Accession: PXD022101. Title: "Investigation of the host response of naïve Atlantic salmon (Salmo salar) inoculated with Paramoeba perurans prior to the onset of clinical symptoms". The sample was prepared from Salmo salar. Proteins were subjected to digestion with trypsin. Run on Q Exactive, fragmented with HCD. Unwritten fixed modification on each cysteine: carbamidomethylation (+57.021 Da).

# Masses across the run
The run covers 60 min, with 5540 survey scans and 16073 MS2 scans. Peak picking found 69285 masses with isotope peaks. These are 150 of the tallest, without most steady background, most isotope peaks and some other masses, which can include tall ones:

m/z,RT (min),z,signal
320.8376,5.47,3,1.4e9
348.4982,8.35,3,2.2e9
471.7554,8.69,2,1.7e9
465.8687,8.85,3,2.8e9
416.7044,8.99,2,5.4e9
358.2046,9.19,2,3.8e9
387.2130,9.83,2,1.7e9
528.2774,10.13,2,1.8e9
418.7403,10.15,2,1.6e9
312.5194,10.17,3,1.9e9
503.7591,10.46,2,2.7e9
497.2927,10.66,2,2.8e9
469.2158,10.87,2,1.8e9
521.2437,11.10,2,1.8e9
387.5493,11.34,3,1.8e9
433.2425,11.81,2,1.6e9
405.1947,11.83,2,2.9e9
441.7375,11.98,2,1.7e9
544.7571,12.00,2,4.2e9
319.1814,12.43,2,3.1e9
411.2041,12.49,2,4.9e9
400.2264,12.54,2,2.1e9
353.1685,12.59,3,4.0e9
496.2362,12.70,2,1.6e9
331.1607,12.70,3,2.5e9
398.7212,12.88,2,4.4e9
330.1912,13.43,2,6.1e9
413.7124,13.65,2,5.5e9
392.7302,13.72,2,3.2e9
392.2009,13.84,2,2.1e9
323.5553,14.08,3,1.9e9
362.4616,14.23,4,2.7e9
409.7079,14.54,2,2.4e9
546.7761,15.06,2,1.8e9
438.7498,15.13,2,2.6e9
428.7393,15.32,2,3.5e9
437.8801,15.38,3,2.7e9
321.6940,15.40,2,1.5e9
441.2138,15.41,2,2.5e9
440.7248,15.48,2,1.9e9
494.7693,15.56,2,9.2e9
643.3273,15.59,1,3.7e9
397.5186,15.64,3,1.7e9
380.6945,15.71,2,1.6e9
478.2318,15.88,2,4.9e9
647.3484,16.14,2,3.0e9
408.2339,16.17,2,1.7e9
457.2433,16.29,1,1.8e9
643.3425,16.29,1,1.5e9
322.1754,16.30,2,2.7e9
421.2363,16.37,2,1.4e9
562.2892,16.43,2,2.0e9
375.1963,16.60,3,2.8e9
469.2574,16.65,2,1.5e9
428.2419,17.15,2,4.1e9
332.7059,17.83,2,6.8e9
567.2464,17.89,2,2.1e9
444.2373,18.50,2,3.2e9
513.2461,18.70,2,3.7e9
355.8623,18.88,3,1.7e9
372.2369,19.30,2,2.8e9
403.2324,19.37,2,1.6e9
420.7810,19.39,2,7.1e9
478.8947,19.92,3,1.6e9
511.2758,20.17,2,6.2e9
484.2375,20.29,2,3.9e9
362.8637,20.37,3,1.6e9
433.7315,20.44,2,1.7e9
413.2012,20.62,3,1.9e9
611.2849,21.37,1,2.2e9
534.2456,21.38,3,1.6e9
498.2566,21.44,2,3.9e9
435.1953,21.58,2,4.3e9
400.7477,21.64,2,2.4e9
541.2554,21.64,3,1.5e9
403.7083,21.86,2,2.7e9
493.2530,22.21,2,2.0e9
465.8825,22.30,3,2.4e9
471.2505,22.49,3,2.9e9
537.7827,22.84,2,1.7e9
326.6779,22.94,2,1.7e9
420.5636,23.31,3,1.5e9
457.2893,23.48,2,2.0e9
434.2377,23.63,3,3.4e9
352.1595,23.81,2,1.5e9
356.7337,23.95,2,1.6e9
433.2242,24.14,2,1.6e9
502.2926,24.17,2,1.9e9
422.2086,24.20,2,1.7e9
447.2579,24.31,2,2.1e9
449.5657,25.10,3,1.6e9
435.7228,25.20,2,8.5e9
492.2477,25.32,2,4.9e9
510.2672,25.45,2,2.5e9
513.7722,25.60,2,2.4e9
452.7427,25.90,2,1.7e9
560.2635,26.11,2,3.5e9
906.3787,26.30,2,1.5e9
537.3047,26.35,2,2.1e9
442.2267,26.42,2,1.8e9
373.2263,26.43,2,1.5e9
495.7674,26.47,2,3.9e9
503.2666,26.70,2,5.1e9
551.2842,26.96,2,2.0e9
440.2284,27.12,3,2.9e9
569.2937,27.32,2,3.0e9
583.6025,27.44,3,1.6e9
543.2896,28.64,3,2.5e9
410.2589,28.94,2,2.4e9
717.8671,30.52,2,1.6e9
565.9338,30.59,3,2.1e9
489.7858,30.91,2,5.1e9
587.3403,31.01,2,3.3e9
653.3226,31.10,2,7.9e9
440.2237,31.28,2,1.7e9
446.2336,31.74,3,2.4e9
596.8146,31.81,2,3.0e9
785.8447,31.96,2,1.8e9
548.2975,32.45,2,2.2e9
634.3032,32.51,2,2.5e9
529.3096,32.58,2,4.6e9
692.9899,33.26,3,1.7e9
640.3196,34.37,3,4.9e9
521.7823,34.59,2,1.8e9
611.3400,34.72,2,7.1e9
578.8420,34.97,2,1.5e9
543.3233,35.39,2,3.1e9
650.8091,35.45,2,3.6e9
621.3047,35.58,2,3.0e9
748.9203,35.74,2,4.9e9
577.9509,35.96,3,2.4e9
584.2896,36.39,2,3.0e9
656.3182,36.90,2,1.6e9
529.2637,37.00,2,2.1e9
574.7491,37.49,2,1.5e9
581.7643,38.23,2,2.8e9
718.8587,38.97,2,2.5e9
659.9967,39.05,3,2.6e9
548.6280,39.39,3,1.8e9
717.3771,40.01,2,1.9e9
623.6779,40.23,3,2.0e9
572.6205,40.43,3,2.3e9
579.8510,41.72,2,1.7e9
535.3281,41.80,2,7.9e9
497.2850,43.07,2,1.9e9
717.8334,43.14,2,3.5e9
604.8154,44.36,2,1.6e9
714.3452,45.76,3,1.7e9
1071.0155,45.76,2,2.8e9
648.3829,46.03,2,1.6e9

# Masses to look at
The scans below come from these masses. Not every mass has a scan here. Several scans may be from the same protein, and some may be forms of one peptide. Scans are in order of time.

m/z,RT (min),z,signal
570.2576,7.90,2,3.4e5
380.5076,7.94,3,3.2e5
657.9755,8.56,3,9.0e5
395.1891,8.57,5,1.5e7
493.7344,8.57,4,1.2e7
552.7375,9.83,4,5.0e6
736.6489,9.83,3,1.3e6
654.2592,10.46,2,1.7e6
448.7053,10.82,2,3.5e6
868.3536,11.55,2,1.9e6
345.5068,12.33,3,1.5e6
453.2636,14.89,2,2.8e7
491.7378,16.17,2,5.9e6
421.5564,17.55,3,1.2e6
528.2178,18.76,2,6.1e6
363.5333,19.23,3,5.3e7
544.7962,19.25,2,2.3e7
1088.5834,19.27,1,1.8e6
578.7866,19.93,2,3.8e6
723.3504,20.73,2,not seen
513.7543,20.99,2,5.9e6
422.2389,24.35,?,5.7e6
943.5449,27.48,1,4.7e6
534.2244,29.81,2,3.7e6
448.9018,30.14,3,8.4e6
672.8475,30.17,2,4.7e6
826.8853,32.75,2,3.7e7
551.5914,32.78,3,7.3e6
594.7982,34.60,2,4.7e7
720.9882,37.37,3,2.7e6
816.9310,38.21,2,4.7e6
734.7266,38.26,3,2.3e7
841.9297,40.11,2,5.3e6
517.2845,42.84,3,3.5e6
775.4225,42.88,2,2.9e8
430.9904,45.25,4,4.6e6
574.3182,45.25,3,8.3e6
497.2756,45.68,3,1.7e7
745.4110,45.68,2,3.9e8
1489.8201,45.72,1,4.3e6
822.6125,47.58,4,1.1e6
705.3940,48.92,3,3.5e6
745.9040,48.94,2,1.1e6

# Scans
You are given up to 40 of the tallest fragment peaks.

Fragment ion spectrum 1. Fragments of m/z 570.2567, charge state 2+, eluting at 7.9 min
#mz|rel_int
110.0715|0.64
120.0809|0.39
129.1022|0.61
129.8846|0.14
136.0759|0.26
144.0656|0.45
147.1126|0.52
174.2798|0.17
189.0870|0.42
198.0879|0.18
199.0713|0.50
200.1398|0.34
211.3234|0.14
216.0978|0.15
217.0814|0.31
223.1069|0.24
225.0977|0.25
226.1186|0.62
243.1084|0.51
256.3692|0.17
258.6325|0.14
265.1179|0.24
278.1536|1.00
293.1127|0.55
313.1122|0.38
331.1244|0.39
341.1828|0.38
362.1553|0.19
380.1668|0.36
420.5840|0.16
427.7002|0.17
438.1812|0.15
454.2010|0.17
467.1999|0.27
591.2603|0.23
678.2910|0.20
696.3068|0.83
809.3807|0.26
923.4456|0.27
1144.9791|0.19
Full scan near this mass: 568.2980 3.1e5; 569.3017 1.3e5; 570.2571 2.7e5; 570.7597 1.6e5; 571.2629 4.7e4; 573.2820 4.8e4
Labelled peaks: y6 696.3068 | H immonium 110.0715 | y2 243.1084 | b2-H2O 199.0713 | a2 189.0870 | b3 331.1244 | b3-H2O 313.1122 | y3 380.1668 | b2 217.0814 | y4 467.1999 | y2-H2O 225.0977 | y6-H2O 678.2910 | y3-H2O 362.1553 | internal TN-H2O 198.0879 | internal TQSH 454.2010 | internal TN 216.0978
Matches:
1) DTNLTQSHHS | 0.99
Source protein: Carboxypeptidase N catalytic chain isoform X1 (cpn1, A0ABM3DG83)

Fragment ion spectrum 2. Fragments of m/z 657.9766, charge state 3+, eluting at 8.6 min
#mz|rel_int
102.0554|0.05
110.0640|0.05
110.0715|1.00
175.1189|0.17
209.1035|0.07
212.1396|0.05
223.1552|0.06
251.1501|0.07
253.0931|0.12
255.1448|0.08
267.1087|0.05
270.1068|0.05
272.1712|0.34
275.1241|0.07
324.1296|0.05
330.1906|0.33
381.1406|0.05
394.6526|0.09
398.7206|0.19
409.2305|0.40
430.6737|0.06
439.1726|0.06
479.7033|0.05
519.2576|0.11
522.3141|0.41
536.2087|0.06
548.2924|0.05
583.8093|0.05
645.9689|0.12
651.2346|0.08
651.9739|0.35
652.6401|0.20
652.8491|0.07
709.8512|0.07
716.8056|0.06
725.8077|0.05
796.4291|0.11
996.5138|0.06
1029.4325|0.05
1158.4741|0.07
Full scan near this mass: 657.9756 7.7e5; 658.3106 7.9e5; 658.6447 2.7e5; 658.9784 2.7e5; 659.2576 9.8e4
Labelled peaks: H immonium 110.0715 | y4 522.3141 | y3 409.2305 | parent-H2O+++ 651.9739 | y2 272.1712 | y5++ 330.1906 | y6++ 398.7206 | y1 175.1189 | internal HD 253.0931 | y6 796.4291 | b7-H2O++ 394.6526 | y2-NH3 255.1448 | b6-H2O 651.2346 | internal HH 275.1241 | y12++ 709.8512 | b11-H2O 1158.4741 | internal HA 209.1035 | internal HI 251.1501 | b13-H2O++ 716.8056 | y8 996.5138 | internal HI-CO 223.1552 | b8++ 439.1726 | b5-H2O 536.2087 | b10-H2O 1029.4325 | b13++ 725.8077 | internal DHA 324.1296 | y10++ 583.8093 | internal EH 267.1087 | b9-H2O++ 479.7033 | y9++ 548.2924 | a1 102.0554 | b3-H2O 270.1068
Matches:
1) EGTEHDHAVAEHHIHPR | 0.99
Source protein: Coagulation factor IX (f9b, A0A1S3RIB5)

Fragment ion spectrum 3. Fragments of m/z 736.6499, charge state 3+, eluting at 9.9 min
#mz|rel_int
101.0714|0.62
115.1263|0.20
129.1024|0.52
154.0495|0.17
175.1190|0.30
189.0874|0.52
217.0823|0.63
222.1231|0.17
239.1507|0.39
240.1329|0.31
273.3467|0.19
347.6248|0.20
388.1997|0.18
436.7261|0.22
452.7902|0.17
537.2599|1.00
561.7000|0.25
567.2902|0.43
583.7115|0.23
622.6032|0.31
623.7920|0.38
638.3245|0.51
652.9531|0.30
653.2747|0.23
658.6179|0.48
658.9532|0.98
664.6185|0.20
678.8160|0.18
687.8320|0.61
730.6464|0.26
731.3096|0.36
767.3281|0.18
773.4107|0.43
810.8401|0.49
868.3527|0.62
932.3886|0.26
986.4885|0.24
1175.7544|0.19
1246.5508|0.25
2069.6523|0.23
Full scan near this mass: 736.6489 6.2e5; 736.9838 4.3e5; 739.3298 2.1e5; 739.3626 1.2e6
Labelled peaks: y10++ 537.2599 | b2 217.0823 | y16++ 868.3527 | Q immonium 101.0714 | a2 189.0874 | y5 638.3245 | y15++ 810.8401 | y4 567.2902 | y1 175.1190 | parent-H2O+++ 730.6464 | y17++ 932.3886 | y9 986.4885 | y7++ 436.7261 | y14++ 767.3281 | y6++ 388.1997
Matches:
1) SEQKDSCQGDSGGPHATQYR | 0.99
Source protein: Coagulation factor IX (f9b, A0A1S3RIB5)

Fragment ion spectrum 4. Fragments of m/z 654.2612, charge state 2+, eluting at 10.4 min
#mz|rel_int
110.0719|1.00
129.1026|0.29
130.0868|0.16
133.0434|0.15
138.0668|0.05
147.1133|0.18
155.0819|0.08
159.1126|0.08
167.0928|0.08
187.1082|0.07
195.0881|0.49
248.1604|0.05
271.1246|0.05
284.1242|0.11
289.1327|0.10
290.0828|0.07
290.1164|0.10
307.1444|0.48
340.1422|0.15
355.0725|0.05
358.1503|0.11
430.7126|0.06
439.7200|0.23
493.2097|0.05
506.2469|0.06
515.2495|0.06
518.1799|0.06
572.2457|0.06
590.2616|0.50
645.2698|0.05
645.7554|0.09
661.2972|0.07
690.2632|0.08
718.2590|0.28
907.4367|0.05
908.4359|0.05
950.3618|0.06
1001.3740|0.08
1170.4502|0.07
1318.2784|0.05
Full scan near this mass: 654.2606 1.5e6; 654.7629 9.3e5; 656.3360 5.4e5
Labelled peaks: H immonium 110.0719 | y5 590.2616 | b2 195.0881 | y2 307.1444 | y1-H2O 129.1026 | b6 718.2590 | y1 147.1133 | y1-NH3 130.0868 | b3-H2O 340.1422 | C(cam) immonium 133.0434 | b3 358.1503 | internal PGE 284.1242 | y2-NH3 290.1164 | y2-H2O 289.1327 | parent-NH3++ 645.7554 | b9 1001.3740 | a6 690.2632 | a2 167.0928 | internal PG 155.0819 | y10 1170.4502 | y6 661.2972 | internal CE 290.0828 | b4 518.1799 | y5-H2O 572.2457 | y8 950.3618 | y4 493.2097
Matches:
1) HGYCEAPGECK | 0.99
Source protein: Delta-like protein (LOC106580764, A0A1S3NQZ3)

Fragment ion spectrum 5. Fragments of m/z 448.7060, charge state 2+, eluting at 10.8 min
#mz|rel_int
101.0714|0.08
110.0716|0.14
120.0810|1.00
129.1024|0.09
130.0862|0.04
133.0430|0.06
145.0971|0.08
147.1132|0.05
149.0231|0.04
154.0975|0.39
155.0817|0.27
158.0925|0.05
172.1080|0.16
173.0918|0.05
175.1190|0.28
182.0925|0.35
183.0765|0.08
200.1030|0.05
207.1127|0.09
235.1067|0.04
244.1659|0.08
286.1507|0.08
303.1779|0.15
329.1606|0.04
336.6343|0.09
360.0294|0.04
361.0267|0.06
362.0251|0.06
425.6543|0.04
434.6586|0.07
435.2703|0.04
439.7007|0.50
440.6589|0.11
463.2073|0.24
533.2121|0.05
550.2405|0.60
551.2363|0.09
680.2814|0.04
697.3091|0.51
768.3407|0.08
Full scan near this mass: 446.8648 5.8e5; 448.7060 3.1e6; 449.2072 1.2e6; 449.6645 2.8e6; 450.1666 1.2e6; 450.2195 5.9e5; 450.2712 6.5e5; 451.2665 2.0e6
Labelled peaks: F immonium 120.0810 | y4 550.2405 | y5 697.3091 | parent-H2O++ 439.7007 | b2-H2O 182.0925 | y1 175.1190 | y3 463.2073 | a2 172.1080 | y2 303.1779 | internal FS-CO 207.1127 | y6 768.3407 | a1 101.0714 | y2-NH3 286.1507 | b2-NH3 183.0765 | C(cam) immonium 133.0430 | y1-NH3 158.0925 | b2 200.1030 | y4-NH3 533.2121 | internal FS 235.1067 | b3-H2O 329.1606 | y5-NH3 680.2814
Matches:
1) QAFSCQR | 0.99
Source protein: Adenylyl cyclase-associated protein (CAP1, B5X2E1)

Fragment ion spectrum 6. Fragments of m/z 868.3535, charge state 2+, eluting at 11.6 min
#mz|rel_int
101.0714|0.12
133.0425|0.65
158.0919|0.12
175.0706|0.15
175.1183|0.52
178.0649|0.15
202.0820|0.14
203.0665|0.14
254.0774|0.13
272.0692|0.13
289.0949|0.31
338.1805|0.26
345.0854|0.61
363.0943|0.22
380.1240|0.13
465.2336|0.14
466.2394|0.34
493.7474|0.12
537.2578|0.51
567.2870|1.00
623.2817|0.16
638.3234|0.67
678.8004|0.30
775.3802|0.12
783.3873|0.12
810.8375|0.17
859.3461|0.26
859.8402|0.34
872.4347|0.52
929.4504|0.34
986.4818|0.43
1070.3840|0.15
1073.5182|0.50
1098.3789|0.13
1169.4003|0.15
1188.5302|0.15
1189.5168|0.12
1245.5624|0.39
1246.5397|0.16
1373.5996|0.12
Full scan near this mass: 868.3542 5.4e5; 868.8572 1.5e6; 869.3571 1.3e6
Against scan 3, this peptide measures about 472.24 Da lighter. The peaks in common include that scan's y1, y4, y5, y9, y10++ and y15++.
Labelled peaks: y4 567.2870 | y5 638.3234 | C(cam) immonium 133.0425 | b3-H2O 345.0854 | y7 872.4347 | y1 175.1183 | y10++ 537.2578 | y10 1073.5182 | y9 986.4818 | y12 1245.5624 | y3 466.2394 | parent-NH3++ 859.8402 | y8 929.4504 | internal CQ 289.0949 | y13-NH3++ 678.8004 | y2 338.1805 | parent-H2O++ 859.3461 | b3 363.0943 | y15++ 810.8375 | y12++ 623.2817 | y11 1188.5302 | a2 175.0706 | internal SGG 202.0820 | b2 203.0665 | y8++ 465.2336 | b11 1098.3789 | y9++ 493.7474 | y13 1373.5996 | y6 775.3802 | y1-NH3 158.0919 | Q immonium 101.0714
Matches:
1) DSCQGDSGGPHATQYR | 0.99
Source protein: Coagulation factor IX (f9b, A0A1S3RIB5)

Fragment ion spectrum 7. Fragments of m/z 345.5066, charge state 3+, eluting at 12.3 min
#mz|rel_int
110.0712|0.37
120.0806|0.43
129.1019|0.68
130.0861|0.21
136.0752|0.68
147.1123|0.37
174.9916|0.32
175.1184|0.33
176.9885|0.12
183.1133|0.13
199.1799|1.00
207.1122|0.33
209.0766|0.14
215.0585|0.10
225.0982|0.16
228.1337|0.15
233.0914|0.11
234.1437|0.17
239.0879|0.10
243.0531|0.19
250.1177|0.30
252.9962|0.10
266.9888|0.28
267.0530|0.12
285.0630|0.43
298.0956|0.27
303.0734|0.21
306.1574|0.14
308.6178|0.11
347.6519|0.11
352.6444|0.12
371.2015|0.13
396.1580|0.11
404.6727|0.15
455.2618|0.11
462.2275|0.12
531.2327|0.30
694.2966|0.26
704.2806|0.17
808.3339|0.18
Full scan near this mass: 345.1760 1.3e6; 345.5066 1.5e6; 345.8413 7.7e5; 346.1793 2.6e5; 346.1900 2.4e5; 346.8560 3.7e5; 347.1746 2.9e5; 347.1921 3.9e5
Labelled peaks: a2 199.1799 | Y immonium 136.0752 | y1-H2O 129.1019 | H immonium 110.0712 | y1 147.1123 | y4 531.2327 | internal CH 298.0956 | y5 694.2966 | y1-NH3 130.0861 | y6 808.3339 | y2 234.1437 | internal HS 225.0982 | y6++ 404.6727 | internal IN 228.1337 | y3 371.2015 | y6-NH3++ 396.1580 | y5++ 347.6519
Matches:
1) LINYCHSK | 0.99
Source protein: aldose reductase (LOC106576053, A0A1S3MYQ1)

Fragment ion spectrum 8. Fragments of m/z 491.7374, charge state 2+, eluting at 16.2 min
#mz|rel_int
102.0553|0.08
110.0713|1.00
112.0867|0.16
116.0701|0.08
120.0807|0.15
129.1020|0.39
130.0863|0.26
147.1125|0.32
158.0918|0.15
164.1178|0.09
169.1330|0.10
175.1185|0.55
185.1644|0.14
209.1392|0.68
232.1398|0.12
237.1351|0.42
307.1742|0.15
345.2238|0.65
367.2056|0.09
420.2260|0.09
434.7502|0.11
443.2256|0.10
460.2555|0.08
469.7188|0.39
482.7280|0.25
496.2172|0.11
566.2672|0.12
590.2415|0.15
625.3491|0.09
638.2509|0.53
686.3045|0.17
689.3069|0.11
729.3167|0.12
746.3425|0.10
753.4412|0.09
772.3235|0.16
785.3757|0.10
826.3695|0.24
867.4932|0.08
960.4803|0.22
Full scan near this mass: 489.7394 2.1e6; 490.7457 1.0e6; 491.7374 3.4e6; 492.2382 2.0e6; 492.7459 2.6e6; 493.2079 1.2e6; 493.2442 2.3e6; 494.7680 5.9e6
Labelled peaks: H immonium 110.0713 | a2 209.1392 | y3 345.2238 | y1 175.1185 | b5 638.2509 | b2 237.1351 | parent-H2O++ 482.7280 | R-NH3 immonium 112.0867 | y1-NH3 158.0918 | y2 232.1398 | y6-NH3 729.3167 | y6 746.3425
Matches:
1) HVTYDLGR plus a sodium ion in place of a proton (+21.982 Da), site not determined | 0.90
Source protein: Fish-egg lectin isoform X1 (fel, A0ABM3F1X3)

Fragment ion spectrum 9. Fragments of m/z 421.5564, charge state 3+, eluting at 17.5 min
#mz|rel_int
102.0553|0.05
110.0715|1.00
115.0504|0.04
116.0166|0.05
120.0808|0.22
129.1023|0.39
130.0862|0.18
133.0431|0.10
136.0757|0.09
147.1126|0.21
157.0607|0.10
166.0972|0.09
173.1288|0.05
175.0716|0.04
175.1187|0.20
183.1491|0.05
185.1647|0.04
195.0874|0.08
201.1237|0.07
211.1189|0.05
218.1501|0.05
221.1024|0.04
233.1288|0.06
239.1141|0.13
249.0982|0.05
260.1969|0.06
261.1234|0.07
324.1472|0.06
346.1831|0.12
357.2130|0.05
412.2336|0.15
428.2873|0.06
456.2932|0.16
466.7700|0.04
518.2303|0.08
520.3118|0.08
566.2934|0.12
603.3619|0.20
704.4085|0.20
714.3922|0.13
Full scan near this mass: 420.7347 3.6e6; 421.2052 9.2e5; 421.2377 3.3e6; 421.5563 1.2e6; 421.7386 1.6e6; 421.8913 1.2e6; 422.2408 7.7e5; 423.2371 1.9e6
Labelled peaks: H immonium 110.0715 | y1-H2O 129.1023 | F immonium 120.0808 | y1 147.1126 | y1-NH3 130.0862 | Y immonium 136.0757 | y4 520.3118 | y2 260.1969 | a2 175.0716 | y7++ 466.7700
Matches:
1) SDQHFKPYLK | 0.90
Source protein: LOW QUALITY PROTEIN: ectonucleotide pyrophosphatase/phosphodiesterase family member 2-like (LOC106597885, A0ABM3D1C0)

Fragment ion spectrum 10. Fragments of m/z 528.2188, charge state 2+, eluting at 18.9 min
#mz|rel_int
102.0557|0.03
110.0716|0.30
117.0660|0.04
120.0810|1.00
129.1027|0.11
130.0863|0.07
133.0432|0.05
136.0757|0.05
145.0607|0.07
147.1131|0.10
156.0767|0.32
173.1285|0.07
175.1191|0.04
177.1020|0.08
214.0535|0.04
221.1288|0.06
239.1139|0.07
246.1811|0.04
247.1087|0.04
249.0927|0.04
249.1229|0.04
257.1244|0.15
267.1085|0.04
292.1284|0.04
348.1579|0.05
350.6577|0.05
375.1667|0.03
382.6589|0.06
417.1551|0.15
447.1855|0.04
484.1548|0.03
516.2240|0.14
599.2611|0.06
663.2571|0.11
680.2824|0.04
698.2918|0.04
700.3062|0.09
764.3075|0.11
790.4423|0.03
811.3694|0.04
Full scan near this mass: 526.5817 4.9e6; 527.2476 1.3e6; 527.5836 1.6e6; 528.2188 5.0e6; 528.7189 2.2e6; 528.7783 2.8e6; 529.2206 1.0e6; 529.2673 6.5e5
Labelled peaks: F immonium 120.0810 | y1 156.0767 | H immonium 110.0716 | y3 417.1551 | y2 257.1244 | y4 516.2240 | y5 663.2571 | y6 764.3075 | y6-CH4SO 700.3062 | y2-H2O 239.1139 | b2 145.0607 | y5-CH4SO 599.2611 | y6++ 382.6589 | internal FT-CO 221.1288 | C(cam) immonium 133.0432 | internal TM[+15.9949]V 348.1579 | y6-CH4SO++ 350.6577 | internal TM[+15.9949] 249.0927 | b3 292.1284 | a2 117.0660 | y7-H2O++ 447.1855 | internal M[+15.9949]V 247.1087 | internal FT 249.1229 | b4-H2O 375.1667
Matches:
1) SGFTM[+15.9949]VCTH | 0.99
Source protein: Fish-egg lectin isoform X1 (fel, A0ABM3F1X3)

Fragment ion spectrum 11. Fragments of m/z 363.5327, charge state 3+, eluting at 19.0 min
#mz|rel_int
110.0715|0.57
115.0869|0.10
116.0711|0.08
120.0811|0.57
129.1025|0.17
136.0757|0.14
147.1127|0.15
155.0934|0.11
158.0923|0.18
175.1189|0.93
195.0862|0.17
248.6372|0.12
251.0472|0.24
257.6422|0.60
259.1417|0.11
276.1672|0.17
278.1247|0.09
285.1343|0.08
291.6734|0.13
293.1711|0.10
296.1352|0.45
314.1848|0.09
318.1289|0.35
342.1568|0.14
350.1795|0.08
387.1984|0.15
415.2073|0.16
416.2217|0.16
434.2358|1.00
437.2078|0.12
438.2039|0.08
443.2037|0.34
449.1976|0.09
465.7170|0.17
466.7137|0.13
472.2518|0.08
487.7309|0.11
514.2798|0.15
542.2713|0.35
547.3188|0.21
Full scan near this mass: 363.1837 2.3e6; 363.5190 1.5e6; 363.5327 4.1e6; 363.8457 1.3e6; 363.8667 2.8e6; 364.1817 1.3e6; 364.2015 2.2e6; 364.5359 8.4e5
Labelled peaks: y4 434.2358 | y1 175.1189 | H immonium 110.0715 | F immonium 120.0811 | b3 296.1352 | b5 542.2713 | b4 443.2037 | y5 547.3188 | y1-NH3 158.0923 | y2 276.1672 | internal GH 195.0862 | a4 415.2073 | y4-H2O 416.2217 | a5 514.2798 | internal GHF 342.1568 | y2-NH3 259.1417 | b3-H2O 278.1247 | internal HF 285.1343
Matches:
1) TGHFVLASTR | 0.99
Source protein: NAD(P)(+)--arginine ADP-ribosyltransferase (LOC106602776, A0A1S3RFN6)

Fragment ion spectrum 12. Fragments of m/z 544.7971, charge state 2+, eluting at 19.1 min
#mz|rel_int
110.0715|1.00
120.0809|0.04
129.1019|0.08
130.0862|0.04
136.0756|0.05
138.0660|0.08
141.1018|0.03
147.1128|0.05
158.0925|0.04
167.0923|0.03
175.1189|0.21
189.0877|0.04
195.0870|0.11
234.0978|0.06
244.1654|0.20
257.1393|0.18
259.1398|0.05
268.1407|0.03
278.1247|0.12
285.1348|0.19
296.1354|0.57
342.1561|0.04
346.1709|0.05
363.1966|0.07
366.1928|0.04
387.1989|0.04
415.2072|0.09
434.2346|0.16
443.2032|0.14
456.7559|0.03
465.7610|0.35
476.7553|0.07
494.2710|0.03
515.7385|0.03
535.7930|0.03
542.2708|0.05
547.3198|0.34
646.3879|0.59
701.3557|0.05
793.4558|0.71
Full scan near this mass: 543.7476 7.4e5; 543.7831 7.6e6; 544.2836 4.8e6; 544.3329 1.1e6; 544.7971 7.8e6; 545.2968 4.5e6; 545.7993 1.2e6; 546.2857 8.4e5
Same neutral mass as scan 11, at another charge and at about the same time. The peaks in common include scan 11's b3, b4, b5, y1, y4 and y5.
Labelled peaks: H immonium 110.0715 | y7 793.4558 | y6 646.3879 | b3 296.1354 | y8++ 465.7610 | y5 547.3198 | y1 175.1189 | internal HF 285.1348 | internal HF-CO 257.1393 | y4 434.2346 | b4 443.2032 | b3-H2O 278.1247 | internal GH 195.0870 | a4 415.2072 | y3 363.1966 | b5 542.2708 | y2-NH3 259.1398 | y3-NH3 346.1709 | y1-NH3 158.0925 | F immonium 120.0809 | internal GHF 342.1561 | internal ST 189.0877 | y8-H2O++ 456.7559 | y9++ 494.2710 | internal GH-CO 167.0923 | a3 268.1407 | parent-H2O++ 535.7930
Matches:
1) TGHFVLASTR | 0.99
Source protein: NAD(P)(+)--arginine ADP-ribosyltransferase (LOC106602776, A0A1S3RFN6)

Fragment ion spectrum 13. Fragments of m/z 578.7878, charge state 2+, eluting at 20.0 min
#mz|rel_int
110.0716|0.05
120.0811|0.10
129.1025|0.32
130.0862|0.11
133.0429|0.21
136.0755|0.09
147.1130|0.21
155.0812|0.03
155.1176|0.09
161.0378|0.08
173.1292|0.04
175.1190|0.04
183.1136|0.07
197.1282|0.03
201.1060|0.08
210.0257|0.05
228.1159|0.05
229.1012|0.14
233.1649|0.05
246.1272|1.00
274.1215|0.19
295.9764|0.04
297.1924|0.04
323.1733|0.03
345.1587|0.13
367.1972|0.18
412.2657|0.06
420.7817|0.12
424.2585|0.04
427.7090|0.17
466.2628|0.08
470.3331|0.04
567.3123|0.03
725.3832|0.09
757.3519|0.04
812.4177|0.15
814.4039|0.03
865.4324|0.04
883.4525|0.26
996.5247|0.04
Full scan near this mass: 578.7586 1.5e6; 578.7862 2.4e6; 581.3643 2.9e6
Labelled peaks: a2 246.1272 | y1-H2O 129.1025 | y9 883.4525 | a1 133.0429 | y1 147.1130 | b2 274.1215 | y3 367.1972 | y8 812.4177 | b3 345.1587 | y1-NH3 130.0862 | Y immonium 136.0755 | y7 725.3832 | y4 466.2628 | y9-H2O 865.4324 | y10 996.5247 | y5 567.3123
Matches:
1) CLASSATVGYK | 0.99
Source protein: Fish-egg lectin isoform X1 (fel, A0ABM3F1X3)

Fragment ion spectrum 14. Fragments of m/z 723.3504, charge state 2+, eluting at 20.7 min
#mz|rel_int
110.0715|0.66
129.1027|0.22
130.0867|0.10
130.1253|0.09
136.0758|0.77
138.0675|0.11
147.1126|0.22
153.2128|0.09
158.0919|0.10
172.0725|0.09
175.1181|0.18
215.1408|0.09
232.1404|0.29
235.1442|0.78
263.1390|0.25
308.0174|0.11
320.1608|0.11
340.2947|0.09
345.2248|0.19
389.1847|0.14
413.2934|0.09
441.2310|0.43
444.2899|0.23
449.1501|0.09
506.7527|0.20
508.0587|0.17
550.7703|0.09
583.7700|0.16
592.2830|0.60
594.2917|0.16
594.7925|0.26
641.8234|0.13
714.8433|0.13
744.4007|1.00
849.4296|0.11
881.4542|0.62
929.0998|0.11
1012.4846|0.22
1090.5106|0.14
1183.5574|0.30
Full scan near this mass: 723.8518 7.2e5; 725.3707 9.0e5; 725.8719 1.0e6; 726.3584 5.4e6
Labelled peaks: y7 744.4007 | a2 235.1442 | Y immonium 136.0758 | H immonium 110.0715 | y8 881.4542 | y11++ 592.2830 | y8++ 441.2310 | y11 1183.5574 | y2 232.1404 | b2 263.1390 | y4 444.2899 | y9 1012.4846 | y9++ 506.7527 | y3 345.2248 | y1 175.1181 | y11-NH3++ 583.7700 | y12++ 641.8234 | parent-NH3++ 714.8433 | b3 320.1608 | y1-NH3 158.0919 | internal GN 172.0725
Matches:
1) YVGNMHGNEVLGR | 0.99
Source protein: Carboxypeptidase N catalytic chain isoform X1 (cpn1, A0ABM3DG83)

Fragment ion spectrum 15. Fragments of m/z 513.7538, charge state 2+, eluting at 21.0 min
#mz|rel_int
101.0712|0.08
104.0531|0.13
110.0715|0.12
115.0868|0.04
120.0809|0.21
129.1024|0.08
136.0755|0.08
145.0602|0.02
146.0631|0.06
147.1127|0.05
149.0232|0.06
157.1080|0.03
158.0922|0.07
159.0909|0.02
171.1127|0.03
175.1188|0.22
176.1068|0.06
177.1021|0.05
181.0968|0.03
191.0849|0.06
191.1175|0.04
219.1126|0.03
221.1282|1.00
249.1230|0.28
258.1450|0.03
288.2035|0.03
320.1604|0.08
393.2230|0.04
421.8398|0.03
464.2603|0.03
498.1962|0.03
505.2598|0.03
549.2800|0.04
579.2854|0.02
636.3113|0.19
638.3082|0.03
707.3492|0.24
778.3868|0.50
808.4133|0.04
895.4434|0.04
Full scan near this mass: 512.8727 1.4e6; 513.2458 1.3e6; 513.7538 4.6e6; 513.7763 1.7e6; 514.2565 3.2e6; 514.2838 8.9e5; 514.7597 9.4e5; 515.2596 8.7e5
Labelled peaks: a2 221.1282 | y7 778.3868 | b2 249.1230 | y6 707.3492 | y1 175.1188 | F immonium 120.0809 | y5 636.3113 | b3 320.1604 | y1-NH3 158.0922 | internal FA-CO 191.1175 | y4 549.2800 | y1-H2O 157.1080 | y2 288.2035 | internal FA 219.1126
Matches:
1) TFAASTCIR | 0.99
Source protein: Metalloendopeptidase (HCE1, B5XCQ9)

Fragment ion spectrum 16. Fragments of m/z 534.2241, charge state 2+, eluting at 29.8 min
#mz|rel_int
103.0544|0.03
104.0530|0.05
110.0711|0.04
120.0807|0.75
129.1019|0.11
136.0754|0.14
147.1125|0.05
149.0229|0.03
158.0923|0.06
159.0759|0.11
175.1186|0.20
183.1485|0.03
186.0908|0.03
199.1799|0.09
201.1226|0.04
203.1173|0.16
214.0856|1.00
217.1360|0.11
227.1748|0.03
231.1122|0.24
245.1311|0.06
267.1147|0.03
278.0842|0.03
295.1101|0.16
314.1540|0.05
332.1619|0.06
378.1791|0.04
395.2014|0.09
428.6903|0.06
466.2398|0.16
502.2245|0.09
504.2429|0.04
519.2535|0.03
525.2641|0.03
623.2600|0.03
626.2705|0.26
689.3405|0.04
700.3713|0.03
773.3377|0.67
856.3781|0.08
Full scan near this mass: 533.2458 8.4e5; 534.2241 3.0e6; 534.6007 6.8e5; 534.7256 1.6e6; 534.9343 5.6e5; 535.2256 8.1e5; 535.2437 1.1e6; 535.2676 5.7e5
Labelled peaks: F immonium 120.0807 | y6 773.3377 | y5 626.2705 | b2-CH4SO 231.1122 | y1 175.1186 | b2 295.1101 | y4 466.2398 | Y immonium 136.0754 | parent-CH4SO++ 502.2245 | y3 395.2014 | y7-CH4SO 856.3781 | y1-NH3 158.0923 | M immonium 104.0530 | y3-NH3 378.1791 | a2 267.1147
Matches:
1) FM[+15.9949]FCAGYR | 0.99
Source protein: Coagulation factor IX (f9b, A0A1S3RIB5)

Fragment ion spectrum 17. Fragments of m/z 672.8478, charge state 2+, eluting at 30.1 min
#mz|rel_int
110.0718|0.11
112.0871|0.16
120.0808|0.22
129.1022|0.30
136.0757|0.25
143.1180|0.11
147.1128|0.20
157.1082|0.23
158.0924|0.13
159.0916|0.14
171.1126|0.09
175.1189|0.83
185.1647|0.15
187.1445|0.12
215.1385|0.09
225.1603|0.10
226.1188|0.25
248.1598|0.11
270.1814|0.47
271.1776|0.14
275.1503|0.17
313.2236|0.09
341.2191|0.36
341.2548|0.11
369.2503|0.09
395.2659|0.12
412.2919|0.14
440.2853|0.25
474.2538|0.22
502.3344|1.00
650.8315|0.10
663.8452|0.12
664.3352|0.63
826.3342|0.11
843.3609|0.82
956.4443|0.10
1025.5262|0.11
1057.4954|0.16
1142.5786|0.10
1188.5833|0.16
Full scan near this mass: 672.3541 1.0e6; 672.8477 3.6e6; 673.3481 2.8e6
Labelled peaks: y4 502.3344 | y1 175.1189 | b7 843.3609 | parent-NH3++ 664.3352 | Y immonium 136.0757 | y1-H2O 157.1082 | F immonium 120.0808 | y10 1188.5833 | b9 1057.4954 | R-NH3 immonium 112.0871 | y2-NH3 271.1776 | y1-NH3 158.0924 | parent-H2O++ 663.8452 | internal LT-CO 187.1445 | b7-NH3 826.3342 | y9 1025.5262 | b8 956.4443 | internal LT 215.1385
Matches:
1) RYSSSFDLTIR | 0.99
Source protein: NAD(P)(+)--arginine ADP-ribosyltransferase (LOC106602776, A0A1S3RFN6)

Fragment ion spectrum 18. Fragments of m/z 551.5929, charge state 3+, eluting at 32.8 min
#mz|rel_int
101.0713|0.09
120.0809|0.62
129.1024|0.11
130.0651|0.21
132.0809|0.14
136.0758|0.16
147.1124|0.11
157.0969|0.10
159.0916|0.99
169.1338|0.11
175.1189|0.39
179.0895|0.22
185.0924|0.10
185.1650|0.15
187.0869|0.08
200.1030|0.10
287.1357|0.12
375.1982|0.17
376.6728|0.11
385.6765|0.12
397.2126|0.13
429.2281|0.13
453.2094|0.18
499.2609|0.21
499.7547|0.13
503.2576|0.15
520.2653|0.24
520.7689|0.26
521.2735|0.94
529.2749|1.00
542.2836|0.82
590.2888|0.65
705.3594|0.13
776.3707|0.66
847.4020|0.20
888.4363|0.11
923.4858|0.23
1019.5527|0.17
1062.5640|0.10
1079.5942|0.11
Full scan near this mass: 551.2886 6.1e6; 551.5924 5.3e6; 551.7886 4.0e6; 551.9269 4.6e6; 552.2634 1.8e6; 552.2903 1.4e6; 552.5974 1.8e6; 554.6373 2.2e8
Labelled peaks: W immonium 159.0916 | y6 776.3707 | y5 590.2888 | F immonium 120.0809 | y1 175.1189 | y7 847.4020 | b5-H2O 453.2094 | y3 375.1982 | y4 503.2576 | b3 287.1357 | b2 200.1030 | internal SP 185.0924 | internal SP-CO 157.0969 | a1 101.0713
Matches:
1) QASPSFSTAWSQAER | 0.99
Source protein: NAD(P)(+)--arginine ADP-ribosyltransferase (LOC106602776, A0A1S3RFN6)

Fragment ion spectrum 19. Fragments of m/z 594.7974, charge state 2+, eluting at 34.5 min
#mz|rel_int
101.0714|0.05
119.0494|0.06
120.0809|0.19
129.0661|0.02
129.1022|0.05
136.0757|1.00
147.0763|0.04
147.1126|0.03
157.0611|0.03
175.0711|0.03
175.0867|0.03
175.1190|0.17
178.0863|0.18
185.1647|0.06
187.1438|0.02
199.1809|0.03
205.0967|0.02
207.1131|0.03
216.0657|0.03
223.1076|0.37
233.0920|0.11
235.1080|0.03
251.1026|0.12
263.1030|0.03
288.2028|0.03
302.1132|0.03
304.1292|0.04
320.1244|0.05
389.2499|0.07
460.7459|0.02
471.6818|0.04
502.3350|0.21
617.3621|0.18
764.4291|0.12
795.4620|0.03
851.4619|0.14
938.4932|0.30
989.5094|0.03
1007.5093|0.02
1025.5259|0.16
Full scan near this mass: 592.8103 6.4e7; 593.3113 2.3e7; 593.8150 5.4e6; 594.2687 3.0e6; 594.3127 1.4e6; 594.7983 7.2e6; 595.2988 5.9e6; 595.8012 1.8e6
Relative to scan 17, the neutral mass is about 156.10 Da lighter. Recurring here: that scan's y1, y4 and y9.
Labelled peaks: Y immonium 136.0757 | a2 223.1076 | y8 938.4932 | y4 502.3350 | F immonium 120.0809 | y5 617.3621 | y1 175.1190 | y9 1025.5259 | y7 851.4619 | b2 251.1026 | y6 764.4291 | b2-H2O 233.0920 | y3 389.2499 | b3-H2O 320.1244 | internal SS-CO 147.0763 | internal FD 263.1030 | internal SS 175.0711 | internal SF 235.1080 | internal SS-H2O 157.0611 | y2 288.2028 | internal SF-CO 207.1131 | y9-H2O 1007.5093 | y8-H2O++ 460.7459
Matches:
1) YSSSFDLTIR | 0.99
Source protein: NAD(P)(+)--arginine ADP-ribosyltransferase (LOC106602776, A0A1S3RFN6)

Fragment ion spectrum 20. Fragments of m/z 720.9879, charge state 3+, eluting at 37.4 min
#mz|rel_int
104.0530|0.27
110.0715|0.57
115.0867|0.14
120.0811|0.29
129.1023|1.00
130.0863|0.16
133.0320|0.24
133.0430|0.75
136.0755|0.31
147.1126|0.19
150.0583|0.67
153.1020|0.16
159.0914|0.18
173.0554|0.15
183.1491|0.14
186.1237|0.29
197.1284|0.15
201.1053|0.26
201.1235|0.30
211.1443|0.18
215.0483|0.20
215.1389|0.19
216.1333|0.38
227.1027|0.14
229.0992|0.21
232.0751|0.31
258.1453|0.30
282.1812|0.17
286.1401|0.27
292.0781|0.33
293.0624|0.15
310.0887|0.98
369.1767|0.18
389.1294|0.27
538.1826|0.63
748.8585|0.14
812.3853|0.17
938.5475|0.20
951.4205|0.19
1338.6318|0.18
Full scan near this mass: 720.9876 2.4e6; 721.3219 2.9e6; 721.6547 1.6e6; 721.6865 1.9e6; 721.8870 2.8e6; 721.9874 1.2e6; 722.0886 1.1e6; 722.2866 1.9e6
Labelled peaks: y2 310.0887 | C(cam) immonium 133.0430 | y1 150.0583 | y4 538.1826 | H immonium 110.0715 | y2-H2O 292.0781 | a3 258.1453 | internal PMC 389.1294 | b3 286.1401 | M immonium 104.0530 | W immonium 159.0914 | b4-H2O 369.1767 | b16++ 812.3853 | b2 173.0554
Matches:
1) DGITASKPEGTGWSHVPMCM | 0.90
Source protein: Fish-egg lectin isoform X1 (fel, A0ABM3F1X3)

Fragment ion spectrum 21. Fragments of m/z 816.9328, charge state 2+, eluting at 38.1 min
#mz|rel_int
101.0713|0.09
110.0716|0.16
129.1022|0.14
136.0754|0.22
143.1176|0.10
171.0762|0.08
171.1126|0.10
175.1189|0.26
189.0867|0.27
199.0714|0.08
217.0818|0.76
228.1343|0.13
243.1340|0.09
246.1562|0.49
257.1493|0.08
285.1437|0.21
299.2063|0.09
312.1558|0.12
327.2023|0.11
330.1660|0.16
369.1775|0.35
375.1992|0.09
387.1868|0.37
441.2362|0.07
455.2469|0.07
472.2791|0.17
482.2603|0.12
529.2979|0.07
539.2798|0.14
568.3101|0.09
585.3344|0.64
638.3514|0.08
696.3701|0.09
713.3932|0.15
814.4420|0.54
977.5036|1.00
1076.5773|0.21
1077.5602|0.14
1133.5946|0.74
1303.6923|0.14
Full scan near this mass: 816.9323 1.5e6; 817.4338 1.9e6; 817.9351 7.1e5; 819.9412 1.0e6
Labelled peaks: y8 977.5036 | b2 217.0818 | y10 1133.5946 | y5 585.3344 | y7 814.4420 | y2 246.1562 | b4 387.1868 | b4-H2O 369.1775 | a2 189.0867 | y1 175.1189 | Y immonium 136.0754 | y9 1076.5773 | b3 330.1660 | y6 713.3932 | b6-H2O 539.2798 | y12 1303.6923 | internal GLG 228.1343 | b3-H2O 312.1558 | b5-H2O 482.2603 | internal GLGV 327.2023 | internal LG 171.1126 | internal LG-CO 143.1176 | y3 375.1992 | internal EL 243.1340 | y6-NH3 696.3701 | Q immonium 101.0713 | y5-NH3 568.3101 | b7-H2O 638.3514 | b2-H2O 199.0714
Matches:
1) SELGLGVYTQPIEAR | 0.99
Source protein: Receptor-type tyrosine-protein phosphatase F (LOC106569653, A0ABM3CV27)

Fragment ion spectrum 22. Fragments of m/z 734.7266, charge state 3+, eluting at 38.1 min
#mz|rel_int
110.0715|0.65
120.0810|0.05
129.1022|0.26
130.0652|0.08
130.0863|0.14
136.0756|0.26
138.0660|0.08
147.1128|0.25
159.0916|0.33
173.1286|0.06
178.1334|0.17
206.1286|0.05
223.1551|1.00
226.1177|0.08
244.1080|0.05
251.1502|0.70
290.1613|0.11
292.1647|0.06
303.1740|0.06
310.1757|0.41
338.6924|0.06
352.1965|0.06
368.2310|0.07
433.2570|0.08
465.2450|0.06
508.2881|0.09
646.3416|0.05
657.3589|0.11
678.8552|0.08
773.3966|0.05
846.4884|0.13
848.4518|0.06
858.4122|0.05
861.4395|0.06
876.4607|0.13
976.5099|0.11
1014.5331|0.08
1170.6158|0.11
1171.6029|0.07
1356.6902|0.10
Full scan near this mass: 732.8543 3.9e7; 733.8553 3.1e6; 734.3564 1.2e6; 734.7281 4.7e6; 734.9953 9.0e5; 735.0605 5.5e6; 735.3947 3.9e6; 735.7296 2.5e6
Labelled peaks: a2 223.1551 | b2 251.1502 | H immonium 110.0715 | y2 310.1757 | W immonium 159.0916 | y1-H2O 129.1022 | Y immonium 136.0756 | y1 147.1128 | y1-NH3 130.0863 | b9 846.4884 | y16++ 876.4607 | y10 1170.6158 | y18++ 976.5099 | y5 657.3589 | y11 1356.6902 | b5 508.2881 | b4-H2O 433.2570 | y8 1014.5331 | internal GPA 226.1177 | y11++ 678.8552 | b3 352.1965 | b6++ 303.1740 | y2-H2O 292.1647 | b7++ 338.6924 | internal WG 244.1080
Matches:
1) HITVGPAGIWGVNKDYAIYK | 0.99
Source protein: Fish-egg lectin isoform X1 (fel, A0ABM3F1X3)

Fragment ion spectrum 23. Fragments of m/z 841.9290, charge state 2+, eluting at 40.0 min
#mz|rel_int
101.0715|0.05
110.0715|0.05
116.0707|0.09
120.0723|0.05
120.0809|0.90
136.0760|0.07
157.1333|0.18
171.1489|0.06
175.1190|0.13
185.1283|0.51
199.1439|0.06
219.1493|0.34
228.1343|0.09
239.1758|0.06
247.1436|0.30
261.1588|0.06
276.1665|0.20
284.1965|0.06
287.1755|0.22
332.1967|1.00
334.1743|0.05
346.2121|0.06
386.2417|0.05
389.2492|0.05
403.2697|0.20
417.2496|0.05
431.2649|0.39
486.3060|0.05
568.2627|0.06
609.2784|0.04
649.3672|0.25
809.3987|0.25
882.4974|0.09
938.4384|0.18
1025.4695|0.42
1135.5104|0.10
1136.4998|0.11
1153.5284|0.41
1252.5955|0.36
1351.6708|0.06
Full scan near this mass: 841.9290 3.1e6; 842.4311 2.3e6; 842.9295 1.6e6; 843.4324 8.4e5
Labelled peaks: b3 332.1967 | F immonium 120.0809 | b2 185.1283 | y8 1025.4695 | y9 1153.5284 | b4 431.2649 | y10 1252.5955 | internal FV-CO 219.1493 | internal FV 247.1436 | y5 649.3672 | y6 809.3987 | a4 403.2697 | y2 276.1665 | a2 157.1333 | y7 938.4384 | y1 175.1190 | y9-NH3 1136.4998 | y9-H2O 1135.5104 | internal VQ 228.1343 | Y immonium 136.0760 | internal FVV 346.2121 | y11 1351.6708 | y9-H2O++ 568.2627 | internal VV-CO 171.1489 | internal VV 199.1439 | internal LF 261.1588 | Q immonium 101.0715 | y3 389.2492
Matches:
1) ALFVVQSECPYITR | 0.99
Source protein: Carboxypeptidase N catalytic chain isoform X1 (cpn1, A0ABM3DG83)

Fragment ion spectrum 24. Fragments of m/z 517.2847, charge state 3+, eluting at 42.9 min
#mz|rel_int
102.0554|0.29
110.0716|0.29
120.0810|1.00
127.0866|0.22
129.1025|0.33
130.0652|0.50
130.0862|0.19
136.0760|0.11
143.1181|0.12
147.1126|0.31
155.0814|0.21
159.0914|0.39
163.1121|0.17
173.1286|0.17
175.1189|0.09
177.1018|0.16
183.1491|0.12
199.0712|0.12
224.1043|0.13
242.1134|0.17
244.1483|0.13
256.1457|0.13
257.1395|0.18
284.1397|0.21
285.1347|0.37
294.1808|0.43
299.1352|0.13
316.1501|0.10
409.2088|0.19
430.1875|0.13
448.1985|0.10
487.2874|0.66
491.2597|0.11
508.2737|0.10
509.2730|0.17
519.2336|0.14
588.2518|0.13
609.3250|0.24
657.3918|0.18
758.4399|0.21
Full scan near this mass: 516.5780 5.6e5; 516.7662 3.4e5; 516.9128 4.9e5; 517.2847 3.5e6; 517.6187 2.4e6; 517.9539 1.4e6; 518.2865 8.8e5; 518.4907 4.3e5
Labelled peaks: y5 487.2874 | W immonium 159.0914 | y1-H2O 129.1025 | y1 147.1126 | a2 127.0866 | b2 155.0814 | y8 758.4399 | y1-NH3 130.0862 | y7 657.3918 | b6 509.2730 | internal PGS 242.1134 | y5++ 244.1483 | b4 299.1352 | internal PGS-H2O 224.1043 | b6-H2O 491.2597
Matches:
1) GPGSPLPWTGLPGSVK | 0.90
Source protein: a variant or close relative of Fish-egg lectin isoform X1 (fel, A0ABM3F1X3)
Probably co-isolated: HFYASEGFTVDFK [z=3] - b2 285.1347 | y2 294.1808 | y3 409.2088 | b3 448.1985 | y4 508.2737 | b4 519.2336 | y5 609.3250

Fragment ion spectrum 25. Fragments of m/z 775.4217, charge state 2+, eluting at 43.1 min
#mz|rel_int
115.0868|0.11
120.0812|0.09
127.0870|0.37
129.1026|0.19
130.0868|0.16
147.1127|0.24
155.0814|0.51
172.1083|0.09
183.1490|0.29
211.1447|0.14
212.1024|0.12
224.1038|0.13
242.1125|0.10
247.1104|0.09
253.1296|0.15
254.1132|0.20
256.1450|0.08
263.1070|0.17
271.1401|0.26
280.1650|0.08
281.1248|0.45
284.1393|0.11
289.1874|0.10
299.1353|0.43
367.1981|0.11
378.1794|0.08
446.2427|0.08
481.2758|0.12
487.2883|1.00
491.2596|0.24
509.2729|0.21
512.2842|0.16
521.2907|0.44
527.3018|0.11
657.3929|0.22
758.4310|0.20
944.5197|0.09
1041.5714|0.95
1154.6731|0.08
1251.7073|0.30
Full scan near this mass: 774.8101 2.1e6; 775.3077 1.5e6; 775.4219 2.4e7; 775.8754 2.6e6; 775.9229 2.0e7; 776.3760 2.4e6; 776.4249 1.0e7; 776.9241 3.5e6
Same neutral mass as scan 24, in a different charge state and at about the same time. Shared peaks include that scan's b2, b4, b6, y1, y5 and y7.
Labelled peaks: y5 487.2883 | y10 1041.5714 | b2 155.0814 | b4-H2O 281.1248 | y10++ 521.2907 | b4 299.1353 | a2 127.0870 | y12 1251.7073 | internal PL-CO 183.1490 | a4 271.1401 | b6-H2O 491.2596 | y1 147.1127 | y7 657.3929 | b6 509.2729 | y1-H2O 129.1026 | y1-NH3 130.0868 | y10-H2O++ 512.2842 | internal PL 211.1447 | internal PGS-H2O 224.1038 | a6 481.2758 | b3 212.1024 | internal PW 284.1393 | internal PGS 242.1125 | y9 944.5197 | internal PW-CO 256.1450 | b5-H2O 378.1794
Matches:
1) GPGSPLPWTGLPGSVK | 0.99
Source protein: a variant or close relative of Fish-egg lectin isoform X1 (fel, A0ABM3F1X3)

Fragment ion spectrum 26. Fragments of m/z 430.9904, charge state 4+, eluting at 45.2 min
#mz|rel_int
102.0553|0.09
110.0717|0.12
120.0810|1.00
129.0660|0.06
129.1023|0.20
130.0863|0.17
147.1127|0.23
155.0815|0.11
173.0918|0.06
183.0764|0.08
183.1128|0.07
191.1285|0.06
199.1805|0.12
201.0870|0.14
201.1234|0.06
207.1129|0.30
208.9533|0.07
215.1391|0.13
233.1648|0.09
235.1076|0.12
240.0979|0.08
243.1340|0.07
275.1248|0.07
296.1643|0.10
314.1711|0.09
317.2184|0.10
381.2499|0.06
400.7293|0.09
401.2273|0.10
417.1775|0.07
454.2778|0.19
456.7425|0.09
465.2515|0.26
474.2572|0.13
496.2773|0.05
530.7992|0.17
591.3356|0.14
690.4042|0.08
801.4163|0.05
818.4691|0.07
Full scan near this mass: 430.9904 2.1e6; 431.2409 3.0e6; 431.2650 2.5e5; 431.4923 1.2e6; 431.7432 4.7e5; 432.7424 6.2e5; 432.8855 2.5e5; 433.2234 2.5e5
Labelled peaks: F immonium 120.0810 | internal SF-CO 207.1129 | y8-H2O++ 465.2515 | y1 147.1127 | y1-H2O 129.1023 | y4 454.2778 | y1-NH3 130.0863 | y9++ 530.7992 | b2 201.0870 | y5 591.3356 | internal LE-CO 215.1391 | y8++ 474.2572 | H immonium 110.0717 | internal SF 235.1076 | y3 317.2184 | b3-H2O 296.1643 | b3 314.1711 | a1 102.0553 | b2-H2O 183.0764 | y6 690.4042 | internal LE 243.1340 | y7 818.4691 | internal IS-H2O 183.1128 | internal HH 275.1248 | a2 173.0918 | internal IS 201.1234 | b5-H2O 496.2773
Matches:
1) EALISFLEQVHHGIK | 0.99
Source protein: Carboxypeptidase N catalytic chain isoform X1 (cpn1, A0ABM3DG83)

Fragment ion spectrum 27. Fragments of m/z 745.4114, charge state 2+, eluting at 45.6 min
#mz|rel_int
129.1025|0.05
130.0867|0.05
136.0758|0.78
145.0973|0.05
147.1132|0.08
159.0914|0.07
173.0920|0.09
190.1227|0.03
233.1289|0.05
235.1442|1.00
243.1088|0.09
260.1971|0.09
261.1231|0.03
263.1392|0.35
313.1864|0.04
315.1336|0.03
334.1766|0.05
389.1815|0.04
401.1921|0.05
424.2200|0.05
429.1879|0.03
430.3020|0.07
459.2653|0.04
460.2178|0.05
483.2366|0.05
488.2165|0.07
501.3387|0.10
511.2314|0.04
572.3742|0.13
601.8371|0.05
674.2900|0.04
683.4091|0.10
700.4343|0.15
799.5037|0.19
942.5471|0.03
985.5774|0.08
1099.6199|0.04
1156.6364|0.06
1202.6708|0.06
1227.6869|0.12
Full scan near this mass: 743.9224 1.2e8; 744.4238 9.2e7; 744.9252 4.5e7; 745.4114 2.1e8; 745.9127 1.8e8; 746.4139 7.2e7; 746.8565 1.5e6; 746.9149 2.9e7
Labelled peaks: a2 235.1442 | Y immonium 136.0758 | b2 263.1392 | y8 799.5037 | y7 700.4343 | y6 572.3742 | y12 1227.6869 | y5 501.3387 | y7-NH3 683.4091 | internal AGN 243.1088 | y2 260.1971 | y1 147.1132 | y9 985.5774 | W immonium 159.0914 | y4 430.3020 | b5-NH3 488.2165 | y11 1156.6364 | y1-NH3 130.0867 | b3 334.1766 | y1-H2O 129.1025 | b6-NH3 674.2900 | internal AAGL 313.1864 | y10 1099.6199 | internal AGNW 429.1879
Matches:
1) YVAGNWVQAAGLLK | 0.99
Source protein: Fish-egg lectin isoform X1 (fel, A0ABM3F1X3)

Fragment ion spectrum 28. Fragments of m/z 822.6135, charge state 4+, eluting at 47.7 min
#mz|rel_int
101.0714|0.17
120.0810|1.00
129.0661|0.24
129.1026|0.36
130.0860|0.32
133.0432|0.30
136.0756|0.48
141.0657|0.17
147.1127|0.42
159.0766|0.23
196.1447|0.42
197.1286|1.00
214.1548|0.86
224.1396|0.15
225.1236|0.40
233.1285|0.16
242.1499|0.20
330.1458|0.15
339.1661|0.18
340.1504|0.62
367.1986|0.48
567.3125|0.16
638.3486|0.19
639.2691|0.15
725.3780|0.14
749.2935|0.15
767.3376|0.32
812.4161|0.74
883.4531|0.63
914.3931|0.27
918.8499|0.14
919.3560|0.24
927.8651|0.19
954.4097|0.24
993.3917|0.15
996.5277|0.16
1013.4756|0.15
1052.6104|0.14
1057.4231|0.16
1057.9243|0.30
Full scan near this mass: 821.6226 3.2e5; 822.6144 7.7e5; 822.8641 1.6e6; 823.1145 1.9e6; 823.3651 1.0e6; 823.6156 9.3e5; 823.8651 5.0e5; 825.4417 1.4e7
Labelled peaks: F immonium 120.0810 | a2 214.1548 | y8 812.4161 | y9 883.4531 | b3-NH3 340.1504 | Y immonium 136.0756 | y3 367.1986 | y1 147.1127 | b2-NH3 225.1236 | y1-H2O 129.1026 | y1-NH3 130.0860 | b8-H2O 767.3376 | C(cam) immonium 133.0432 | b9-H2O 914.3931 | internal AG 129.0661 | internal AS 159.0766 | b2 242.1499 | y6 638.3486 | b3-H2O 339.1661 | a1 101.0714 | internal AS-H2O 141.0657 | y10 996.5277 | y5 567.3125 | b2-H2O 224.1396 | b7-H2O 639.2691 | b10-H2O 1013.4756 | y7 725.3780
Matches:
1) QLDAGGDQFVVGANMNDTPYCLASSATVGYK with a calcium ion in place of two protons (+37.947 Da); the site is not settled | 0.40
2) anything else | 0.60
Source protein: Fish-egg lectin isoform X1 (fel, A0ABM3F1X3), if the peptide is right

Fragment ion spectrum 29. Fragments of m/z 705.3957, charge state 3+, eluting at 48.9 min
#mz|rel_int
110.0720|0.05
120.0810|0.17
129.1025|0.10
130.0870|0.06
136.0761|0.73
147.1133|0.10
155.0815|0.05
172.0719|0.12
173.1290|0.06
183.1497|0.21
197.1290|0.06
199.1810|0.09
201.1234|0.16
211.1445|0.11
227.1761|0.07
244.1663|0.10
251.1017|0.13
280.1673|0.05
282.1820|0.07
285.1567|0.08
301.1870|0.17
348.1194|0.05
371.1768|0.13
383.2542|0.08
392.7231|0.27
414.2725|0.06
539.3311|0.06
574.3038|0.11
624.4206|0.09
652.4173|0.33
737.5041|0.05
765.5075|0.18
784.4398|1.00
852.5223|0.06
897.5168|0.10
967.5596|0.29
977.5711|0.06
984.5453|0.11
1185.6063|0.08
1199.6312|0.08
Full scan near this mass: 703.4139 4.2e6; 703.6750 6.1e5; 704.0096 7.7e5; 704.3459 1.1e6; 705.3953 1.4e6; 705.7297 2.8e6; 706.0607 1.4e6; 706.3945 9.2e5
Labelled peaks: y7 784.4398 | Y immonium 136.0761 | b6 652.4173 | b9 967.5596 | y7++ 392.7231 | internal LP-CO 183.1497 | b7 765.5075 | y3 301.1870 | internal LS 201.1234 | internal YS 251.1017 | internal PIC 371.1768 | y5 574.3038 | internal LP 211.1445 | y8 897.5168 | y2 244.1663 | y1-H2O 129.1025 | y1 147.1133 | internal LL-CO 199.1810 | a6 624.4206 | b7++ 383.2542 | internal LL 227.1761 | internal PAL 282.1820 | y4 414.2725 | y1-NH3 130.0870 | b5 539.3311 | internal LS-CO 173.1290 | internal GP 155.0815 | a7 737.5041
Matches:
1) LRTPALLSDYSLPICLGPK | 0.99
Source protein: Coagulation factor IX (f9b, A0A1S3RIB5)

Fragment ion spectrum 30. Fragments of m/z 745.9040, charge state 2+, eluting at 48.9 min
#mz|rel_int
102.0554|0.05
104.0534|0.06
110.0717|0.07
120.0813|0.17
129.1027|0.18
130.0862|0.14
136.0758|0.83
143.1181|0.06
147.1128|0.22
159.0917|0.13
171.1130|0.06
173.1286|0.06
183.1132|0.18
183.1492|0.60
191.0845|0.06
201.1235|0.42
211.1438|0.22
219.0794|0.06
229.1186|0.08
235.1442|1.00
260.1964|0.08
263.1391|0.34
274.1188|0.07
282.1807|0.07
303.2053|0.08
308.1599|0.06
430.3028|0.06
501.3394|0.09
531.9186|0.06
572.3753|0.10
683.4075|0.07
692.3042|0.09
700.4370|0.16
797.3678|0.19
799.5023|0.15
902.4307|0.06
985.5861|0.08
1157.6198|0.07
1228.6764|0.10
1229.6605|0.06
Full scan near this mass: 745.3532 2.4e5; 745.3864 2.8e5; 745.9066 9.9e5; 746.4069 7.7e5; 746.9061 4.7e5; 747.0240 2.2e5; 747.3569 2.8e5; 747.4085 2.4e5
Against scan 27, the neutral mass is about 0.99 Da heavier. Shared peaks include scan 27's y1, y2, y4, y5, y6, y7, y8 and y9. Shifted by that mass: scan 27's y11 to 1157.6198, y12 to 1228.6764.
Labelled peaks: a2 235.1442 | Y immonium 136.0758 | b2 263.1391 | y1 147.1128 | y1-H2O 129.1027 | y7 700.4370 | y8 799.5023 | y1-NH3 130.0862 | W immonium 159.0917 | y6 572.3753 | y12 1228.6764 | y5 501.3394 | b6 692.3042 | y9 985.5861 | y2 260.1964 | y11 1157.6198 | y7-NH3 683.4075 | internal VA-CO 143.1181 | internal VA 171.1130 | y4 430.3028
Matches:
1) YVAGN[+0.9840]WVQAAGLLK | 0.95
Source protein: Fish-egg lectin isoform X1 (fel, A0ABM3F1X3)

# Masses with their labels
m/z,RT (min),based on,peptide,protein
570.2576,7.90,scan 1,DTNLTQSHHS,cpn1
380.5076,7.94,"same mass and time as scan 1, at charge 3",DTNLTQSHHS,cpn1
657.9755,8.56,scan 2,EGTEHDHAVAEHHIHPR,f9b
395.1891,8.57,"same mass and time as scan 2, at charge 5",EGTEHDHAVAEHHIHPR,f9b
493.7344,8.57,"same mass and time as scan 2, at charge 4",EGTEHDHAVAEHHIHPR,f9b
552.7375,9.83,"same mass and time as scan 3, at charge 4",SEQKDSCQGDSGGPHATQYR,f9b
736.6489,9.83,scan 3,SEQKDSCQGDSGGPHATQYR,f9b
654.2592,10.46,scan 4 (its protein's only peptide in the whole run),HGYCEAPGECK,Delta-like protein (A0A1S3NQZ3) (rests on one peptide)
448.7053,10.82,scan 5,QAFSCQR,CAP1
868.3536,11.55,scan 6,DSCQGDSGGPHATQYR,f9b
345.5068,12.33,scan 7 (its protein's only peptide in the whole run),LINYCHSK,aldose reductase (A0A1S3MYQ1) (rests on one peptide)
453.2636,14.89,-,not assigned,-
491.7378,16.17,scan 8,"HVTYDLGR plus a sodium ion in place of a proton (+21.982 Da), site not determined",fel
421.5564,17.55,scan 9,SDQHFKPYLK,LOW QUALITY PROTEIN: ectonucleotide pyrophosphatase/phosphodiesterase family member 2-like (A0ABM3D1C0)
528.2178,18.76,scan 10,SGFTM[+15.9949]VCTH,fel
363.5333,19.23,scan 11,TGHFVLASTR,NAD(P)(+)--arginine ADP-ribosyltransferase (A0A1S3RFN6)
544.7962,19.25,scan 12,TGHFVLASTR,NAD(P)(+)--arginine ADP-ribosyltransferase (A0A1S3RFN6)
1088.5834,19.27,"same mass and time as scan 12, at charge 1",TGHFVLASTR,NAD(P)(+)--arginine ADP-ribosyltransferase (A0A1S3RFN6)
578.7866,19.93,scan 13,CLASSATVGYK,fel
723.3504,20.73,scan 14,YVGNMHGNEVLGR,cpn1
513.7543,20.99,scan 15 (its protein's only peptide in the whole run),TFAASTCIR,HCE1 (rests on one peptide)
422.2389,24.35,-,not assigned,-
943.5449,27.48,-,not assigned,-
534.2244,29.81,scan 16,FM[+15.9949]FCAGYR,f9b
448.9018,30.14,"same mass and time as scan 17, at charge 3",RYSSSFDLTIR,NAD(P)(+)--arginine ADP-ribosyltransferase (A0A1S3RFN6)
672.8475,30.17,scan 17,RYSSSFDLTIR,NAD(P)(+)--arginine ADP-ribosyltransferase (A0A1S3RFN6)
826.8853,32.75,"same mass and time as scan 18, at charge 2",QASPSFSTAWSQAER,NAD(P)(+)--arginine ADP-ribosyltransferase (A0A1S3RFN6)
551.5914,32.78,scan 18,QASPSFSTAWSQAER,NAD(P)(+)--arginine ADP-ribosyltransferase (A0A1S3RFN6)
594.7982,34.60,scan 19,YSSSFDLTIR,NAD(P)(+)--arginine ADP-ribosyltransferase (A0A1S3RFN6)
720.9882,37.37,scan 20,DGITASKPEGTGWSHVPMCM,fel
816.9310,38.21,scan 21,SELGLGVYTQPIEAR,Receptor-type tyrosine-protein phosphatase F (A0ABM3CV27)
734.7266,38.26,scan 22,HITVGPAGIWGVNKDYAIYK,fel
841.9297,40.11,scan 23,ALFVVQSECPYITR,cpn1
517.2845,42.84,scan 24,GPGSPLPWTGLPGSVK,a variant or close relative of fel
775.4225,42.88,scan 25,GPGSPLPWTGLPGSVK,a variant or close relative of fel
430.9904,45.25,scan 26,EALISFLEQVHHGIK,cpn1
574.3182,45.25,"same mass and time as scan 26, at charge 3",EALISFLEQVHHGIK,cpn1
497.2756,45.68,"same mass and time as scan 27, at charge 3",YVAGNWVQAAGLLK,fel
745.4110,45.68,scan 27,YVAGNWVQAAGLLK,fel
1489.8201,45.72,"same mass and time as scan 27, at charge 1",YVAGNWVQAAGLLK,fel
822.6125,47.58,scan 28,QLDAGGDQFVVGANMNDTPYCLASSATVGYK with a calcium ion in place of two protons (+37.947 Da) (unlocalised) (only a guess),"fel, if the peptide is right"
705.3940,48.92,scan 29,LRTPALLSDYSLPICLGPK,f9b
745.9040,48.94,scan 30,YVAGN[+0.9840]WVQAAGLLK,fel

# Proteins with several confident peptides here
- Scans 1, 14, 23 and 26: 4 peptides of Carboxypeptidase N catalytic chain isoform X1 (cpn1, A0ABM3DG83). These scans cover residues 38-51, 85-97, 351-365 and 443-452 of its 468 residues.
- Scans 2, 3, 6, 16 and 29: 5 peptides of Coagulation factor IX (f9b, A0A1S3RIB5). These scans cover residues 341-357, 374-392 and 447-474 of its 525 residues.
- Scans 8, 10, 13, 20, 22, 24, 25, 27 and 30: 7 peptides of Fish-egg lectin isoform X1 (fel, A0ABM3F1X3) or of its close relatives. Scan 28 may belong here too.
- Scans 11, 12, 17, 18 and 19: 4 peptides of NAD(P)(+)--arginine ADP-ribosyltransferase (LOC106602776, A0A1S3RFN6). These scans cover residues 65-79 and 182-202 of its 272 residues.